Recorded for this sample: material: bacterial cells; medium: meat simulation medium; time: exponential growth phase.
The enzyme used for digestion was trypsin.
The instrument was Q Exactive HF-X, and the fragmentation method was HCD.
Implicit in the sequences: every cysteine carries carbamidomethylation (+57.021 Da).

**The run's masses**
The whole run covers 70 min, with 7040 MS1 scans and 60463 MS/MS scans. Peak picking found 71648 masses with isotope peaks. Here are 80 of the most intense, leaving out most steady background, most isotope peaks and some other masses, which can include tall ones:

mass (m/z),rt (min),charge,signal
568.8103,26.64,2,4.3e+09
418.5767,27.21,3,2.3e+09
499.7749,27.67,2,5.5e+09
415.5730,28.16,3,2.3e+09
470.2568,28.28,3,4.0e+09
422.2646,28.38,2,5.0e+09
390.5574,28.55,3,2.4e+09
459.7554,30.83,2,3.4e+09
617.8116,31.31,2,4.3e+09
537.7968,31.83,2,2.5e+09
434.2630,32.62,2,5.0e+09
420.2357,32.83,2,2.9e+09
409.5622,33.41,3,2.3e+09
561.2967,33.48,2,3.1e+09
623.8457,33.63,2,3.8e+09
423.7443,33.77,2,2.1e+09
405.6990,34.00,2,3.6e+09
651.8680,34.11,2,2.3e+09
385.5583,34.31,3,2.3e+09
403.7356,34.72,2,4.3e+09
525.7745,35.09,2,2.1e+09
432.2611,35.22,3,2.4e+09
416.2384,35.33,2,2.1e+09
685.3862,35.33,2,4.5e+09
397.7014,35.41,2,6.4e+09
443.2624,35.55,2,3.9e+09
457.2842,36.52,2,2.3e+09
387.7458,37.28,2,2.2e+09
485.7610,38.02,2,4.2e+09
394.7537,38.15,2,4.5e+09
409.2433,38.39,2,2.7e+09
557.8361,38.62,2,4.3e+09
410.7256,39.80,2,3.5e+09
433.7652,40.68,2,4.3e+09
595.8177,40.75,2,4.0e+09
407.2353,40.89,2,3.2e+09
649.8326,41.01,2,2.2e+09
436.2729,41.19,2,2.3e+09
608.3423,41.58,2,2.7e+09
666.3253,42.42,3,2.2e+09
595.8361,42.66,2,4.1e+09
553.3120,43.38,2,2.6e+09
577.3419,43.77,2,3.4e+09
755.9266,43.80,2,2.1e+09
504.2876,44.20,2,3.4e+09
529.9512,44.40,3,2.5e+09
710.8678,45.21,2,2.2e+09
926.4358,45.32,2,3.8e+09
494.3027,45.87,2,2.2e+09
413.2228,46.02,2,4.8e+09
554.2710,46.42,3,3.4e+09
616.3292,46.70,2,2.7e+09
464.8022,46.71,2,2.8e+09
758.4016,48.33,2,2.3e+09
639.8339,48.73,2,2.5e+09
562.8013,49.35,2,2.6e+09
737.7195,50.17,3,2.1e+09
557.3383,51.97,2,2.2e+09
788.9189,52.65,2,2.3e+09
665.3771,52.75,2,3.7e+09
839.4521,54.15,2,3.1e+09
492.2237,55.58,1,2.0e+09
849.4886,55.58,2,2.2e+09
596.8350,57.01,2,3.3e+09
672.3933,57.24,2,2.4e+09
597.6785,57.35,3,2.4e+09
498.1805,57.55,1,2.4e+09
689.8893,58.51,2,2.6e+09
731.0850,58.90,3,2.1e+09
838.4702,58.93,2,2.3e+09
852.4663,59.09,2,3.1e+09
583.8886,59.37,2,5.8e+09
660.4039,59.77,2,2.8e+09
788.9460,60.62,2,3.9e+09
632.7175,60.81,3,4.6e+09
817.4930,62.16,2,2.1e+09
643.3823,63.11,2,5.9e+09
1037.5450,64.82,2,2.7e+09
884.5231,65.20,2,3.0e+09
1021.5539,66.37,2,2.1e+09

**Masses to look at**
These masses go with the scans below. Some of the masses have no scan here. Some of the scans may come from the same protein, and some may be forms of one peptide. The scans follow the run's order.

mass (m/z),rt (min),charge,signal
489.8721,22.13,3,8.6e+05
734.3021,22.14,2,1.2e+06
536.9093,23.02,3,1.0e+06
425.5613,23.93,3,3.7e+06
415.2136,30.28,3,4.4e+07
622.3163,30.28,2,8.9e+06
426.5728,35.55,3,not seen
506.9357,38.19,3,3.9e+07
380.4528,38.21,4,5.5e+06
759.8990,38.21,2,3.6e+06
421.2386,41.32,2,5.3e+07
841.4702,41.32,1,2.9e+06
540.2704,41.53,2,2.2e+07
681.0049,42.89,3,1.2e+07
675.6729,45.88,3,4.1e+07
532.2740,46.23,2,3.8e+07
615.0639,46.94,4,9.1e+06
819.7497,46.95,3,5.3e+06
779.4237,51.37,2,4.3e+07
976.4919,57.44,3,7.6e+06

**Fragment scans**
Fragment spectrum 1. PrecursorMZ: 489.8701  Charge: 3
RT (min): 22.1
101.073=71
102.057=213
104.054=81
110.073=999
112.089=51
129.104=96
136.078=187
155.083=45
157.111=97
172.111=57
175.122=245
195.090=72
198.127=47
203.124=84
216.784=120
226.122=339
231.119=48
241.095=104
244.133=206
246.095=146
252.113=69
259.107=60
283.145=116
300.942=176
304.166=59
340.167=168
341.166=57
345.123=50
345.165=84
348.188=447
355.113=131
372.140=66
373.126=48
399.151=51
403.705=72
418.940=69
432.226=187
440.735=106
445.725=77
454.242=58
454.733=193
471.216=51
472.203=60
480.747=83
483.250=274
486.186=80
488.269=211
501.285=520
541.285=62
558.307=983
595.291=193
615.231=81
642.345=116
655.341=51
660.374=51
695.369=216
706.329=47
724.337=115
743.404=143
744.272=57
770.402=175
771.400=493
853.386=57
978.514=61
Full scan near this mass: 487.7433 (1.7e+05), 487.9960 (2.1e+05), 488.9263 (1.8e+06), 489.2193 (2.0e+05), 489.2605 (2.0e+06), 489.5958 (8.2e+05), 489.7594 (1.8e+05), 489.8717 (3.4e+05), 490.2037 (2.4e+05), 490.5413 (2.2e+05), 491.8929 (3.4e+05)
Identified fragments: imm(Q) 101.07; imm(E) 102.06; imm(M) 104.05; imm(H) 110.07; imm(R-17) 112.09; imm(Y) 136.08; y1-18 157.11; y1 175.12; b2 252.11; y2 304.17; b3 399.15; y3 432.23; b4 486.19; y4 595.29; b5 615.23; y5-18 706.33; y5 724.34; b6 744.27; y6 853.39
Likeliest peptide: HNM(+15.99)SEEEYQER (confidence 90%)
Probable co-eluting peptide: RPYAPGQHGPTQR, 3+, precursor 488.93. Ions: b4 488.27; y4 501.29; y5 558.31; b6 642.35; y6 695.37; b7 770.40

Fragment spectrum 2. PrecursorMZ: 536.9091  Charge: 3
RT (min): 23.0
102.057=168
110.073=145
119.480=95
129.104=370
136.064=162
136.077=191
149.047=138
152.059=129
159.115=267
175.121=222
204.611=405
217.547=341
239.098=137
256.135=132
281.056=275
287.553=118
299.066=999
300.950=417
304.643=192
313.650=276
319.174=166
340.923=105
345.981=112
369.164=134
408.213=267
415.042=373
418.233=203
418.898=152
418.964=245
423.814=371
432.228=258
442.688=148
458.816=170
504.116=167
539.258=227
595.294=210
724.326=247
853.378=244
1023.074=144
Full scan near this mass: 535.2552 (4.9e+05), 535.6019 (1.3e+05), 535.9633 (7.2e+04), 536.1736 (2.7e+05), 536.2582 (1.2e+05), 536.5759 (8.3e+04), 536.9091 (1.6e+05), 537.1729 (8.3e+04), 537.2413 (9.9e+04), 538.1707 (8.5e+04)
Identified fragments: imm(E) 102.06; imm(H) 110.07; imm(Y) 136.08; y1 175.12; b3^2 204.61; b5-18^2 304.64; b5^2 313.65; b6-18^2 369.16; b3 408.21; y3 432.23; b7^2 442.69; b4 539.26; y4 595.29; y5 724.33; y6 853.38
Likeliest peptide: RHNMSEEEYQER selected as M+1 (confidence 99%)

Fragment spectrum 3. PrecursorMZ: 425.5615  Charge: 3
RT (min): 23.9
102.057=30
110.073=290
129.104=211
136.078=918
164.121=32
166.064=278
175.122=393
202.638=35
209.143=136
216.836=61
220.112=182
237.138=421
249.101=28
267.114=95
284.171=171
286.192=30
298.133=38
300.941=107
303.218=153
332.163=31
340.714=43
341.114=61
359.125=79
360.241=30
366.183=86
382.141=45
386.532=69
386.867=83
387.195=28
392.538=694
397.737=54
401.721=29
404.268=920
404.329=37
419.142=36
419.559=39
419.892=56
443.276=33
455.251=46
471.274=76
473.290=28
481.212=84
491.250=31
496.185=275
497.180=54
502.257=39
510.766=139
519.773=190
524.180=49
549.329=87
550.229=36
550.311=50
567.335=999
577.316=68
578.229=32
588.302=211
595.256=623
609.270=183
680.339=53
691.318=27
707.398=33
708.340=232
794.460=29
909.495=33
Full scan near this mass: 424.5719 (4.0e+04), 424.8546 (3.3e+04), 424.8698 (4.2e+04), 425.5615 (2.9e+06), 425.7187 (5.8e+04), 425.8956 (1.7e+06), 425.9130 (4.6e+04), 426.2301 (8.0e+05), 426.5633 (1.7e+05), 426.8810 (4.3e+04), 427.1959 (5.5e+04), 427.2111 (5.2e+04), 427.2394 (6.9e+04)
Identified fragments: imm(E) 102.06; imm(H) 110.07; imm(Y) 136.08; y1 175.12; y3^2 202.64; a2 209.14; b2 237.14; internal HE-18 249.10; internal HE 267.11; y4^2 284.17; y2-17 286.19; b5^2 298.13; y2 303.22; y5^2 340.71; internal EDN-18 341.11; internal EDN 359.13; b3 366.18; internal HED 382.14; y9^3 392.54; y6^2 397.74; y3 404.27; parent-18^3 419.56; parent-18^3 iso1 419.89; y7^2 455.25; b4 481.21; internal HEDN 496.19; y8-18^2 510.77; y8^2 519.77; y4-18 549.33; y4-17 550.31; y4 567.34; b5-17 578.23; y9^2 588.30; b5 595.26; b6-17 691.32; b6 708.34; y6 794.46; y7 909.50
Likeliest peptide: VHEDNIYTKR (confidence 99%)

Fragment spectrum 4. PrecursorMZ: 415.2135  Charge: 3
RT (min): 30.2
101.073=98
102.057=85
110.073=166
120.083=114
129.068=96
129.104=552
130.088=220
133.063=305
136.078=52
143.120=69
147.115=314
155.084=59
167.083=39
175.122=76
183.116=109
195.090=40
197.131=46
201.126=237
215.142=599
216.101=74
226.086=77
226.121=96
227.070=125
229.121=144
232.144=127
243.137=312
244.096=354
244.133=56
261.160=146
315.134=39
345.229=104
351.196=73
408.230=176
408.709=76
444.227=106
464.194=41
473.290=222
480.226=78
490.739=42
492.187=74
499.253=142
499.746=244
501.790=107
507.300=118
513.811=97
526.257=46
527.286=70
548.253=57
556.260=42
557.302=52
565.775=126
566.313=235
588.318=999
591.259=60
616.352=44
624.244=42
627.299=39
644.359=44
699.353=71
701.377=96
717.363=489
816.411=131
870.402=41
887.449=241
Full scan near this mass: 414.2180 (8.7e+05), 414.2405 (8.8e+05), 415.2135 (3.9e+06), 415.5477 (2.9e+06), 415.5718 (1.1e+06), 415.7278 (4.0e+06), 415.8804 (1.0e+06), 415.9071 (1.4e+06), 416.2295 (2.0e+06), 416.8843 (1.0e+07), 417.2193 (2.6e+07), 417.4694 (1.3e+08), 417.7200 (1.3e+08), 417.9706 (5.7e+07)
Identified fragments: imm(Q) 101.07; imm(H) 110.07; imm(F) 120.08; y1-18 129.10; y1-17 130.09; y1 147.12; a2 201.13; b2 229.12; internal ADG 244.10; y2-17 244.13; y2 261.16; internal DQA 315.13; y6^2 351.20; y3 408.23; y7^2 408.71; y8^2 444.23; y9-18^2 499.25; y9-17^2 499.75; y4 507.30; y10^2 565.78; y5 644.36; y6 701.38; y7 816.41; y8 887.45
Likeliest peptide: IDQADGHVFNK (confidence 99%)

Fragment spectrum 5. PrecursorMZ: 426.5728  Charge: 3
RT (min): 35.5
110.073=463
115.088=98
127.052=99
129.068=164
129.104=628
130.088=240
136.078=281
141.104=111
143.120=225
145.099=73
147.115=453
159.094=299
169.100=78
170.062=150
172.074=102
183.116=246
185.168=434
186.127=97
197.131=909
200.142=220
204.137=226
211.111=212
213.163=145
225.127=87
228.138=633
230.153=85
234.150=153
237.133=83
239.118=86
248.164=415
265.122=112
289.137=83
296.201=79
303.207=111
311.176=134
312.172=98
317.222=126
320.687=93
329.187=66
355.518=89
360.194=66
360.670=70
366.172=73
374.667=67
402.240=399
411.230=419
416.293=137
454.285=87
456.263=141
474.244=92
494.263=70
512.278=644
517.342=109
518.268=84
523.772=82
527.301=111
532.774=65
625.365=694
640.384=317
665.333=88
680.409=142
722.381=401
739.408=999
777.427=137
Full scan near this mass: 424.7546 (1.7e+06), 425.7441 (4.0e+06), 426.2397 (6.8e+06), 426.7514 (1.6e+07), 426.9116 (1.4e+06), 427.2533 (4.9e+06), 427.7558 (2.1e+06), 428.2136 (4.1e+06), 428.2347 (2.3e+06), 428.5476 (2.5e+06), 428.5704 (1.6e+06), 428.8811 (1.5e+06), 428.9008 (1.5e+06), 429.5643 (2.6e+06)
Identified fragments: imm(H) 110.07; y1-18 129.10; y1-17 130.09; y1 147.12; imm(W) 159.09; a2 185.17; y2-18 186.13; y2 204.14; b2 213.16; y5-17^2 312.17; y3 317.22; y5^2 320.69; y9^3 355.52; y4 454.29; y9-18^2 523.77; y9^2 532.77
Likeliest peptide: IVHTADWHLGK selected as M+1 (confidence 90%)

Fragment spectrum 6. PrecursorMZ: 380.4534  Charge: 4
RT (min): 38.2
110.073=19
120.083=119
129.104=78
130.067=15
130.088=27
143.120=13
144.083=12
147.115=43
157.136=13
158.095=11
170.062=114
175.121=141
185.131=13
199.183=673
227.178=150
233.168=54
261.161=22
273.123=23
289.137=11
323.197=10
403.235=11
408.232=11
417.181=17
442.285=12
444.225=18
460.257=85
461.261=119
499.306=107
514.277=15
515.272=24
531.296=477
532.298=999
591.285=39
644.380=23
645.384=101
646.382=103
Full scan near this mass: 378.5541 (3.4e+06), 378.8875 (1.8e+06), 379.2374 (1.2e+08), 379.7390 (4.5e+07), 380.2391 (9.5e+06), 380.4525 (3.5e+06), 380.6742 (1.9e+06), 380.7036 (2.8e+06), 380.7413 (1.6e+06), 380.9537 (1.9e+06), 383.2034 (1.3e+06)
Relative to scan 4, this peptide measures about 275.17 Da heavier. The peaks in common include that scan's y1, y3 and y8^2.
Identified fragments: imm(H) 110.07; imm(F) 120.08; y1-17 130.09; y1 147.12; y3 408.23; y8^2 444.23
Likeliest peptide: FKIDQADGHVFNK (confidence 90%)

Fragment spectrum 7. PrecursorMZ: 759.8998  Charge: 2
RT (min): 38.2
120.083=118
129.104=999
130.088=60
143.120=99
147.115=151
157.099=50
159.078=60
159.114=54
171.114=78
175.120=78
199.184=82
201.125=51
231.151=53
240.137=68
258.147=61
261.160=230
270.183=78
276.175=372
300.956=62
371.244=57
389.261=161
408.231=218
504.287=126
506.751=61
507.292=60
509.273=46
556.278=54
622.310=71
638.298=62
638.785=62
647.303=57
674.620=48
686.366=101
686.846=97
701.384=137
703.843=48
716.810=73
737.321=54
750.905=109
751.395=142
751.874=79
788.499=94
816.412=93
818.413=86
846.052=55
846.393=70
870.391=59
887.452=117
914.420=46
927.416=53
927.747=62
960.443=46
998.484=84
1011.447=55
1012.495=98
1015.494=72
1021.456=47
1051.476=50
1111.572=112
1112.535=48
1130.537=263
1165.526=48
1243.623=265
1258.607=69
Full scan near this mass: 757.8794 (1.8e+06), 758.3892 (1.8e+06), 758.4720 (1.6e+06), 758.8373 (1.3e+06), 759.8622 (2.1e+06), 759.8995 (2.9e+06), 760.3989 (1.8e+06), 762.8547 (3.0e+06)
Against scan 4, the neutral mass is about 275.17 Da heavier. Recurring here: scan 4's y1, y2, y3, y4, y6, y7 and y8. Moved by the same mass: scan 4's b2 to 504.29 (b4 here).
Identified fragments: imm(F) 120.08; y1-18 129.10; y1-17 130.09; y1 147.12; y2 261.16; b2 276.18; b3-18 371.24; b3 389.26; y3 408.23; b4 504.29; b9^2 506.75; y4 507.29; b10^2 556.28; y11^2 622.31; y12^2 686.37; b12^2 686.85; y6 701.38; parent-18^2 750.91; parent-17^2 751.40; y7 816.41; b7 818.41; y8 887.45; y9-17 998.48; b9 1012.50; y9 1015.49; b10 1111.57; y10-18 1112.54; y10 1130.54; y11 1243.62
Likeliest peptide: FKIDQADGHVFNK (confidence 99%)

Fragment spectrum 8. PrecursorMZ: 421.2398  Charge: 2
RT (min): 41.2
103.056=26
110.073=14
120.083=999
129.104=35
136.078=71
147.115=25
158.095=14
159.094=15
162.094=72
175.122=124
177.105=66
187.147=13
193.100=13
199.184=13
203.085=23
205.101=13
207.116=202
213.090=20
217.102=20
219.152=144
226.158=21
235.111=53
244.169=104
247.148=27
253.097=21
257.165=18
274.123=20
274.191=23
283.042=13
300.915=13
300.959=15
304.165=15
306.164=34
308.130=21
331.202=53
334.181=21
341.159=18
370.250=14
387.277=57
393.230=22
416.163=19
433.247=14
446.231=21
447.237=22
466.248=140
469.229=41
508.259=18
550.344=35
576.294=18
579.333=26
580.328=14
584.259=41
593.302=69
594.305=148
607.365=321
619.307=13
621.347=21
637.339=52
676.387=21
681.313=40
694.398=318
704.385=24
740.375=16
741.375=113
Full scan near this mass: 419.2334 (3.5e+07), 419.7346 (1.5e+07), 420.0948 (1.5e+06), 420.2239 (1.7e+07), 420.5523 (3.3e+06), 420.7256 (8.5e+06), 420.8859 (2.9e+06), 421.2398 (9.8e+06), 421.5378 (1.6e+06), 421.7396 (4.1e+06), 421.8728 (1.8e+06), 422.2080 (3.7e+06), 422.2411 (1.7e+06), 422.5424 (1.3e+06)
Identified fragments: imm(F) 120.08; imm(Y) 136.08; y1-17 158.10; y1 175.12; a2 207.12; b2-18 217.10; b2 235.11; y2-17 257.17; b3-18 274.12; y2 274.19; internal SGY 308.13; internal GYL 334.18; y3-17 370.25; y3 387.28; y4 550.34; y5 607.37; y6-18 676.39; y6 694.40
Likeliest peptide: FSGYLVR (confidence 99%)

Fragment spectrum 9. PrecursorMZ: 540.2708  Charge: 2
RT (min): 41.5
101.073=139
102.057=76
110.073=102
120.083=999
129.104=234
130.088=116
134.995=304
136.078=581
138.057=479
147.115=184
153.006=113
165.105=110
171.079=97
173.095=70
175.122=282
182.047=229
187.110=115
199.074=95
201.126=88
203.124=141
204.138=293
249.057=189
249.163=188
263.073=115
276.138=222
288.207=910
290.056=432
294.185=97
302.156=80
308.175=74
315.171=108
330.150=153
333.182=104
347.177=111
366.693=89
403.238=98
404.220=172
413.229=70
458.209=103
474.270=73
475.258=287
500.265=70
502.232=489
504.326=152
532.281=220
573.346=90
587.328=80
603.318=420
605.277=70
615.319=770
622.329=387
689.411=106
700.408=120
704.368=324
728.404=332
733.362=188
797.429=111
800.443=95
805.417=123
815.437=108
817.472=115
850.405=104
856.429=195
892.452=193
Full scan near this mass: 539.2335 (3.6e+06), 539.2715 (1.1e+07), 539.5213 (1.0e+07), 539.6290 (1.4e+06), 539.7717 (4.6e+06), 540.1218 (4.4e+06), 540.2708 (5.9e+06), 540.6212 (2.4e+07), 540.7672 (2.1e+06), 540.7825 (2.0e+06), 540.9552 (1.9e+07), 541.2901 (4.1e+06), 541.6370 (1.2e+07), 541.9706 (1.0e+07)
Identified fragments: imm(Q) 101.07; imm(F) 120.08; y1-18 129.10; y1-17 130.09; y1 147.12; b2-64 199.07; b2 263.07; y2 294.19; y4 504.33; y6 689.41; y7-17 800.44; y7 817.47
Likeliest peptide: DM(+15.99)QANPLFK (confidence 90%)
Probable co-eluting peptide: TRDEILSTTAEDIR, 3+, precursor 540.62. Ions: y1 175.12; y2 288.21; y3 403.24; b4 502.23; y4 532.28; y5 603.32; b5 615.32; y6 704.37; b6 728.40; y7 805.42; b7 815.44; y8 892.45

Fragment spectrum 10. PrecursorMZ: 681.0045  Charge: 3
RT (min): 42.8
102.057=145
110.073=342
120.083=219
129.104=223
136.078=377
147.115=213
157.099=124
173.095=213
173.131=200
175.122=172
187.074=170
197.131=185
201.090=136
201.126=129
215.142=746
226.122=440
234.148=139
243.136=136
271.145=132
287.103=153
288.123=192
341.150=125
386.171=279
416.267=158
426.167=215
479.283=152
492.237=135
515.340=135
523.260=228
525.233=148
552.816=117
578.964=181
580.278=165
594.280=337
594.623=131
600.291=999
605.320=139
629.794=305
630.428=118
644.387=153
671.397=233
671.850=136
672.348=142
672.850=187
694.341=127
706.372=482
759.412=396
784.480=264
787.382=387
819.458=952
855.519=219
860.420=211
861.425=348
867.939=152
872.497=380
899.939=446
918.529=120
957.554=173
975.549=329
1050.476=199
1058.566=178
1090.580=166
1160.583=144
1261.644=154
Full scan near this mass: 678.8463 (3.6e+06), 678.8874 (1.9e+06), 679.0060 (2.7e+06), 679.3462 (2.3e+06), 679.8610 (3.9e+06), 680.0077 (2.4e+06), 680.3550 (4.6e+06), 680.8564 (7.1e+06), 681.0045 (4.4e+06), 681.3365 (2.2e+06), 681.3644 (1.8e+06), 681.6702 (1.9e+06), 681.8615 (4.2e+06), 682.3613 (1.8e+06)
Identified fragments: a1 102.06; imm(H) 110.07; y1-18 129.10; y1 147.12; a2 215.14; b2 243.14; y8^2 523.26; y14^3 600.29; y11^2 694.34; y12^2 787.38; y14-64^2 867.94; y14^2 899.94; b10 1261.64
Likeliest peptide: ELPQWVQDHKDELM(+15.99)EK (confidence 90%)
Probable co-eluting peptide: EATGELDEVQIR, 2+, precursor 680.35. Ions: y1 175.12; b2 201.09; y3 416.27; y4 515.34; y5 644.39; y6 759.41; y7 872.50; y9 1058.57

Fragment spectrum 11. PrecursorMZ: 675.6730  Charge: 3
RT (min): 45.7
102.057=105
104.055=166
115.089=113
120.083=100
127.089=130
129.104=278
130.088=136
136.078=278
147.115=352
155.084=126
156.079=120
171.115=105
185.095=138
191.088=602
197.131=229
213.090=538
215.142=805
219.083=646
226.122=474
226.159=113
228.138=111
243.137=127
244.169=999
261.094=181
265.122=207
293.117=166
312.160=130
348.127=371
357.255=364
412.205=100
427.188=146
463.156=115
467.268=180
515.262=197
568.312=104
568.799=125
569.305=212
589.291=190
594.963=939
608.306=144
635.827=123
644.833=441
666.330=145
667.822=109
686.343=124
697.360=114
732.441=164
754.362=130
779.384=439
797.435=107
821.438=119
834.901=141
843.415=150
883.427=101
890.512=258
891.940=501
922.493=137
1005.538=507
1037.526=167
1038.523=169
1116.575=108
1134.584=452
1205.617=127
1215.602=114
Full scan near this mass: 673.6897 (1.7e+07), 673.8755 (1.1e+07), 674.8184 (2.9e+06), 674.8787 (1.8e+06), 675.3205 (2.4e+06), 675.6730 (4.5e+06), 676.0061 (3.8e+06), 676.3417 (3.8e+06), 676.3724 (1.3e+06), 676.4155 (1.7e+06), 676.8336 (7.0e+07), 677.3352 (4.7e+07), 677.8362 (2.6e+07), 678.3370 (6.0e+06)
Compared with scan 10, the neutral mass is about 15.99 Da lighter. Shared peaks include scan 10's b2 and y1. Moved by the same mass, divided by the ion's charge: that scan's y8^2 to 515.26, y11^2 to 686.34, y12^2 to 779.38, y14^2 to 891.94, y14^3 to 594.96.
Identified fragments: a1 102.06; imm(M) 104.06; y1-18 129.10; y1-17 130.09; y1 147.12; a2 215.14; b2 243.14; internal PQW 412.21; y8^2 515.26; y14^3 594.96; y11^2 686.34; internal PQWVQD 754.36; y12^2 779.38; y13-17^2 834.90; y13^2 843.42; y14-17^2 883.43; y14^2 891.94
Likeliest peptide: ELPQWVQDHKDELMEK (confidence 90%)

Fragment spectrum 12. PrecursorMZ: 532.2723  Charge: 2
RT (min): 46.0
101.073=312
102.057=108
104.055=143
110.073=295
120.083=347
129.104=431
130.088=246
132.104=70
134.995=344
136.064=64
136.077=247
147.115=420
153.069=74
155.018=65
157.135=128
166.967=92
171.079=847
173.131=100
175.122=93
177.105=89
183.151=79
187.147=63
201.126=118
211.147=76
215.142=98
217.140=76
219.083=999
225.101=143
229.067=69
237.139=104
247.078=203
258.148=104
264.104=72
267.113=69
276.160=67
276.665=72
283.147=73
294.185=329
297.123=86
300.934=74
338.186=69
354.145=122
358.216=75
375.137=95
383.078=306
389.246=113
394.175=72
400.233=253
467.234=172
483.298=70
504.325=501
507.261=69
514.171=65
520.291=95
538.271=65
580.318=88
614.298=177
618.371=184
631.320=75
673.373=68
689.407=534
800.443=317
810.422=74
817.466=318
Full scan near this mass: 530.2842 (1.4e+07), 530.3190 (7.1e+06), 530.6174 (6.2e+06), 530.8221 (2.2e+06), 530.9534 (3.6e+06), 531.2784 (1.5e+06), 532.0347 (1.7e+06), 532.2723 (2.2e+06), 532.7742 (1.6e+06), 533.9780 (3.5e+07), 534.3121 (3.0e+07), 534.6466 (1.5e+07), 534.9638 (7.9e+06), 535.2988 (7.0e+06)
Relative to scan 9, this peptide measures about 16.00 Da lighter. The peaks in common include that scan's y1, y2, y4, y6 and y7. Moved by the same mass: that scan's b2 to 247.08.
Identified fragments: imm(Q) 101.07; imm(M) 104.06; imm(F) 120.08; y1-18 129.10; y1-17 130.09; y1 147.12; internal PL-28 183.15; internal PL 211.15; a2 219.08; b2-18 229.07; b2 247.08; y2 294.19; internal PLF 358.22; b3 375.14; y4 504.33; y5 618.37; y6 689.41; y7-17 800.44; y7 817.47
Likeliest peptide: DMQANPLFK (confidence 99%)

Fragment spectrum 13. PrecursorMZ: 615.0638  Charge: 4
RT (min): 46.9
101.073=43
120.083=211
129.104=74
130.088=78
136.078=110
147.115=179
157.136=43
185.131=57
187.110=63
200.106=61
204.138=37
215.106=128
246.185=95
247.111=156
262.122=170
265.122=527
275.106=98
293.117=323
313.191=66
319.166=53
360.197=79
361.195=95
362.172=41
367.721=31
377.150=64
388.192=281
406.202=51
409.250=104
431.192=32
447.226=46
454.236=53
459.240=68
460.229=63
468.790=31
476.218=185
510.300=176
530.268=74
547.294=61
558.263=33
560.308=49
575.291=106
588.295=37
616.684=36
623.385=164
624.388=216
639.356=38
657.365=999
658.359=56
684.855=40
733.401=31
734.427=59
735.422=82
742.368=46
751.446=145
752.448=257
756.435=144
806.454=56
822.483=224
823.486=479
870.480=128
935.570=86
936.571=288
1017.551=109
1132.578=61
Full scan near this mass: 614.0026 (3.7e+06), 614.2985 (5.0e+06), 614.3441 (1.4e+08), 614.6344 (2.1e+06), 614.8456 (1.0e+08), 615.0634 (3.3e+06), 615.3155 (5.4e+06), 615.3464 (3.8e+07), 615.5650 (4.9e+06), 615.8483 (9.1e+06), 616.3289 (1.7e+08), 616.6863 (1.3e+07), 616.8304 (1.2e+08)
Identified fragments: imm(F) 120.08; y1-17 130.09; imm(Y) 136.08; y1 147.12; y2 246.19; y3-17 360.20; y13^2 684.86; y14^2 742.37
Likeliest peptide: EGFKDVGQLDGGIATYGKDEMVK (confidence 60%)

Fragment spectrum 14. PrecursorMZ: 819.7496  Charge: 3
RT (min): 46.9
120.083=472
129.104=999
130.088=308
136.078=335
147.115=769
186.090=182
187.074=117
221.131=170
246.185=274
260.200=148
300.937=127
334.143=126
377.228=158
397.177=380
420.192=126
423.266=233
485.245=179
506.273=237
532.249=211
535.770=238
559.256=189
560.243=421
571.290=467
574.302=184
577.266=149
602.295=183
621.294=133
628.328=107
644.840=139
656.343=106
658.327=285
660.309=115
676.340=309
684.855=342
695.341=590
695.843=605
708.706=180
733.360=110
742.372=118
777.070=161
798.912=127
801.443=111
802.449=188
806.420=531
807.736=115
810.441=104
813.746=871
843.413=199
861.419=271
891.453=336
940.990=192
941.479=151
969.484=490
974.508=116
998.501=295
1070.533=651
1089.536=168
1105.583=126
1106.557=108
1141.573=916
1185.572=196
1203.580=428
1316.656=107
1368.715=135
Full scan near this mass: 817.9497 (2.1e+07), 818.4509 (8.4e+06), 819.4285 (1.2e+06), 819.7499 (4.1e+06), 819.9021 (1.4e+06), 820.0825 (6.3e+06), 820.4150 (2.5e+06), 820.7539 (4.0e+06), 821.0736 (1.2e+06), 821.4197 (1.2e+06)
Identified fragments: imm(F) 120.08; y1-18 129.10; y1-17 130.09; imm(Y) 136.08; y1 147.12; internal GQ 186.09; b2 187.07; y2 246.19; b3 334.14; y3 377.23; y8^2 485.25; y4 506.27; y9^2 535.77; b5-18 559.26; b5-17 560.24; y10^2 571.29; b5 577.27; b12^2 602.30; y5 621.29; y12^2 656.34; b6-18 658.33; b6 676.34; y13^2 684.86; y20^3 708.71; b7 733.36; y14^2 742.37; y15^2 798.91; y7 806.42; parent-18^3 813.75; b8-18 843.41; b8 861.42; y17^2 891.45; y18^2 940.99; y8 969.48; b9 974.51; y19^2 998.50; y9 1070.53; b10 1089.54; y10 1141.57; b12-18 1185.57; b12 1203.58; b13 1316.66
Likeliest peptide: EGFKDVGQLDGGIATYGKDEMVK (confidence 99%)

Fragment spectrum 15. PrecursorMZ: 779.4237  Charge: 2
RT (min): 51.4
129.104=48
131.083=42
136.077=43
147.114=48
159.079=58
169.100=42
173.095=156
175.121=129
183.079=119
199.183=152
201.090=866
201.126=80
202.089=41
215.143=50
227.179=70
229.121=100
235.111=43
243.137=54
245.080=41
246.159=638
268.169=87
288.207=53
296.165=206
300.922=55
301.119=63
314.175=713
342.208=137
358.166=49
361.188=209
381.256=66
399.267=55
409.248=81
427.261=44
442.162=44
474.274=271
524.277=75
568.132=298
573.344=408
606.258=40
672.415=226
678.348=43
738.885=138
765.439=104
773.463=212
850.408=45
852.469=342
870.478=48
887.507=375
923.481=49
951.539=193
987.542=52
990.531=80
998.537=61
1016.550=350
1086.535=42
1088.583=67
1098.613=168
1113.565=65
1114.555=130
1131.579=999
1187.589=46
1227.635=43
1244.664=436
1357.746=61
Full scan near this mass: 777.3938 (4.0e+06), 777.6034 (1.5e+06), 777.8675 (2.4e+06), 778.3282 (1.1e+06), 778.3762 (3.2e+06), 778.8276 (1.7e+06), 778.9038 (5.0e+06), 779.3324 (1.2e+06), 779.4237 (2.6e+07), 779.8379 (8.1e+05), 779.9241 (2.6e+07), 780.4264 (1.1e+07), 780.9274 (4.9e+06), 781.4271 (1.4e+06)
Identified fragments: a2 173.10; y1 175.12; b2-18 183.08; internal LL-28 199.18; b2 201.09; internal TV 201.13; internal LL 227.18; internal LD 229.12; internal DE 245.08; y2 246.16; b3-18 296.17; b3 314.18; internal LLD 342.21; internal LDE 358.17; y3 361.19; a4 399.27; b4-18 409.25; b4 427.26; y4 474.27; b5-18 524.28; y5 573.34; y6 672.42; y7 773.46; y8-17 870.48; y8 887.51; y9-18 998.54; y9 1016.55; y10-18 1113.57; y10-17 1114.56; y10 1131.58; y11-17 1227.64; y11 1244.66; y12 1357.75
Likeliest peptide: EALLDENTVVLDAR (confidence 99%)
Probable co-eluting peptide: SADGQFVSGGSILYR, 2+, precursor 778.90. Ions: b2 159.08; b6 606.26; y7 765.44; y8 852.47; y9 951.54; y10 1098.61

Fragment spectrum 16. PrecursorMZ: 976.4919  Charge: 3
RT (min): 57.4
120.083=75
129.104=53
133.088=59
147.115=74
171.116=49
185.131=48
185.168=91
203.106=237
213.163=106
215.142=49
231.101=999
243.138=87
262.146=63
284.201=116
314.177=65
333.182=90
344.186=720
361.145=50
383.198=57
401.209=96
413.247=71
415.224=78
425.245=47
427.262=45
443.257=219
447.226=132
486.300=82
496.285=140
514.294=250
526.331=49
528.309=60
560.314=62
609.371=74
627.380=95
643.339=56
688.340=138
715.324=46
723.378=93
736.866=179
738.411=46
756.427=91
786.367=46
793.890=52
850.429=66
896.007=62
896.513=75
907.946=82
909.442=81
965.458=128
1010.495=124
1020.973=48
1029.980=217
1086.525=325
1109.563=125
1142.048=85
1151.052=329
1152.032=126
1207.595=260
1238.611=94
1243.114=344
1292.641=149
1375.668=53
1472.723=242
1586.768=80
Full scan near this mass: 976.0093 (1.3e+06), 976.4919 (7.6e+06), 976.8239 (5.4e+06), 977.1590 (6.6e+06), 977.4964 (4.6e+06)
Identified fragments: y1-18 129.10; y1 147.12; internal VA 171.12; internal AL 185.13; internal IV-28 185.17; a2 203.11; internal IV 213.16; internal EI-28 215.14; b2 231.10; internal EI 243.14; y2 262.15; internal IVA 284.20; internal ALE 314.18; y3 333.18; b3 344.19; internal EIVA 413.25; b4-18 425.25; internal ALEL 427.26; b4 443.26; y4 447.23; a5 486.30; b5-18 496.29; b5 514.29; y5 560.31; b6-18 609.37; b6 627.38; y12^2 688.34; y6 723.38; y13^2 736.87; b7-18 738.41; b7 756.43; y14^2 793.89; y15^2 850.43; y16^2 907.95; y8 909.44; y17^2 965.46; y9 1010.50; y18-18^2 1020.97; y18^2 1029.98; y19^2 1086.53; y10 1109.56; y20-18^2 1142.05; y20^2 1151.05; y21^2 1207.60; y11 1238.61; y22^2 1243.11; y23^2 1292.64; y12 1375.67; y13 1472.72; y14 1586.77
Likeliest peptide: TEIVALELEDDINPHEVTGEYLNADK (confidence 99%)

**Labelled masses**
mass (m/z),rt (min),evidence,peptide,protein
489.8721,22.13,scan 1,HNM(+15.99)SEEEYQER,ybfQ
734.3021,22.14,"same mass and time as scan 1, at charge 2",HNM(+15.99)SEEEYQER,ybfQ
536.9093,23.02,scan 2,RHNMSEEEYQER selected as M+1,ybfQ
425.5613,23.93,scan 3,VHEDNIYTKR,ybfQ
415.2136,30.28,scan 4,IDQADGHVFNK,ybfQ
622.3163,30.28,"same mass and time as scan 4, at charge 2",IDQADGHVFNK,ybfQ
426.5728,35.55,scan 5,IVHTADWHLGK selected as M+1,sbcD
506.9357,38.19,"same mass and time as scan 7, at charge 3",FKIDQADGHVFNK,ybfQ
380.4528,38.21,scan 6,FKIDQADGHVFNK,ybfQ
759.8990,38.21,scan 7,FKIDQADGHVFNK,ybfQ
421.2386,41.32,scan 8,FSGYLVR,ybfQ
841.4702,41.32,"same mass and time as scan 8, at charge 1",FSGYLVR,ybfQ
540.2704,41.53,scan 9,DM(+15.99)QANPLFK,ybfQ
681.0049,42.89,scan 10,ELPQWVQDHKDELM(+15.99)EK,ybfQ
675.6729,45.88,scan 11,ELPQWVQDHKDELMEK,ybfQ
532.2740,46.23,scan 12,DMQANPLFK,ybfQ
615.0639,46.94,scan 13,EGFKDVGQLDGGIATYGKDEMVK (uncertain),"ybfQ, if the peptide is right"
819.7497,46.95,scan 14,EGFKDVGQLDGGIATYGKDEMVK,ybfQ
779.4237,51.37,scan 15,EALLDENTVVLDAR,ybfQ
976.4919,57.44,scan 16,TEIVALELEDDINPHEVTGEYLNADK,ybfQ

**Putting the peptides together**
- Scans 1, 2, 3, 4, 6, 7, 8, 9, 10, 11, 12, 14, 15 and 16: 11 peptides of tRNA uridine(34) hydroxylase (ybfQ, A0A1D2JTH6). These scans cover residues 66-74, 78-90, 97-122, 125-138, 161-176, 191-220 and 292-312 of its 320 residues. Scan 13 may belong here too.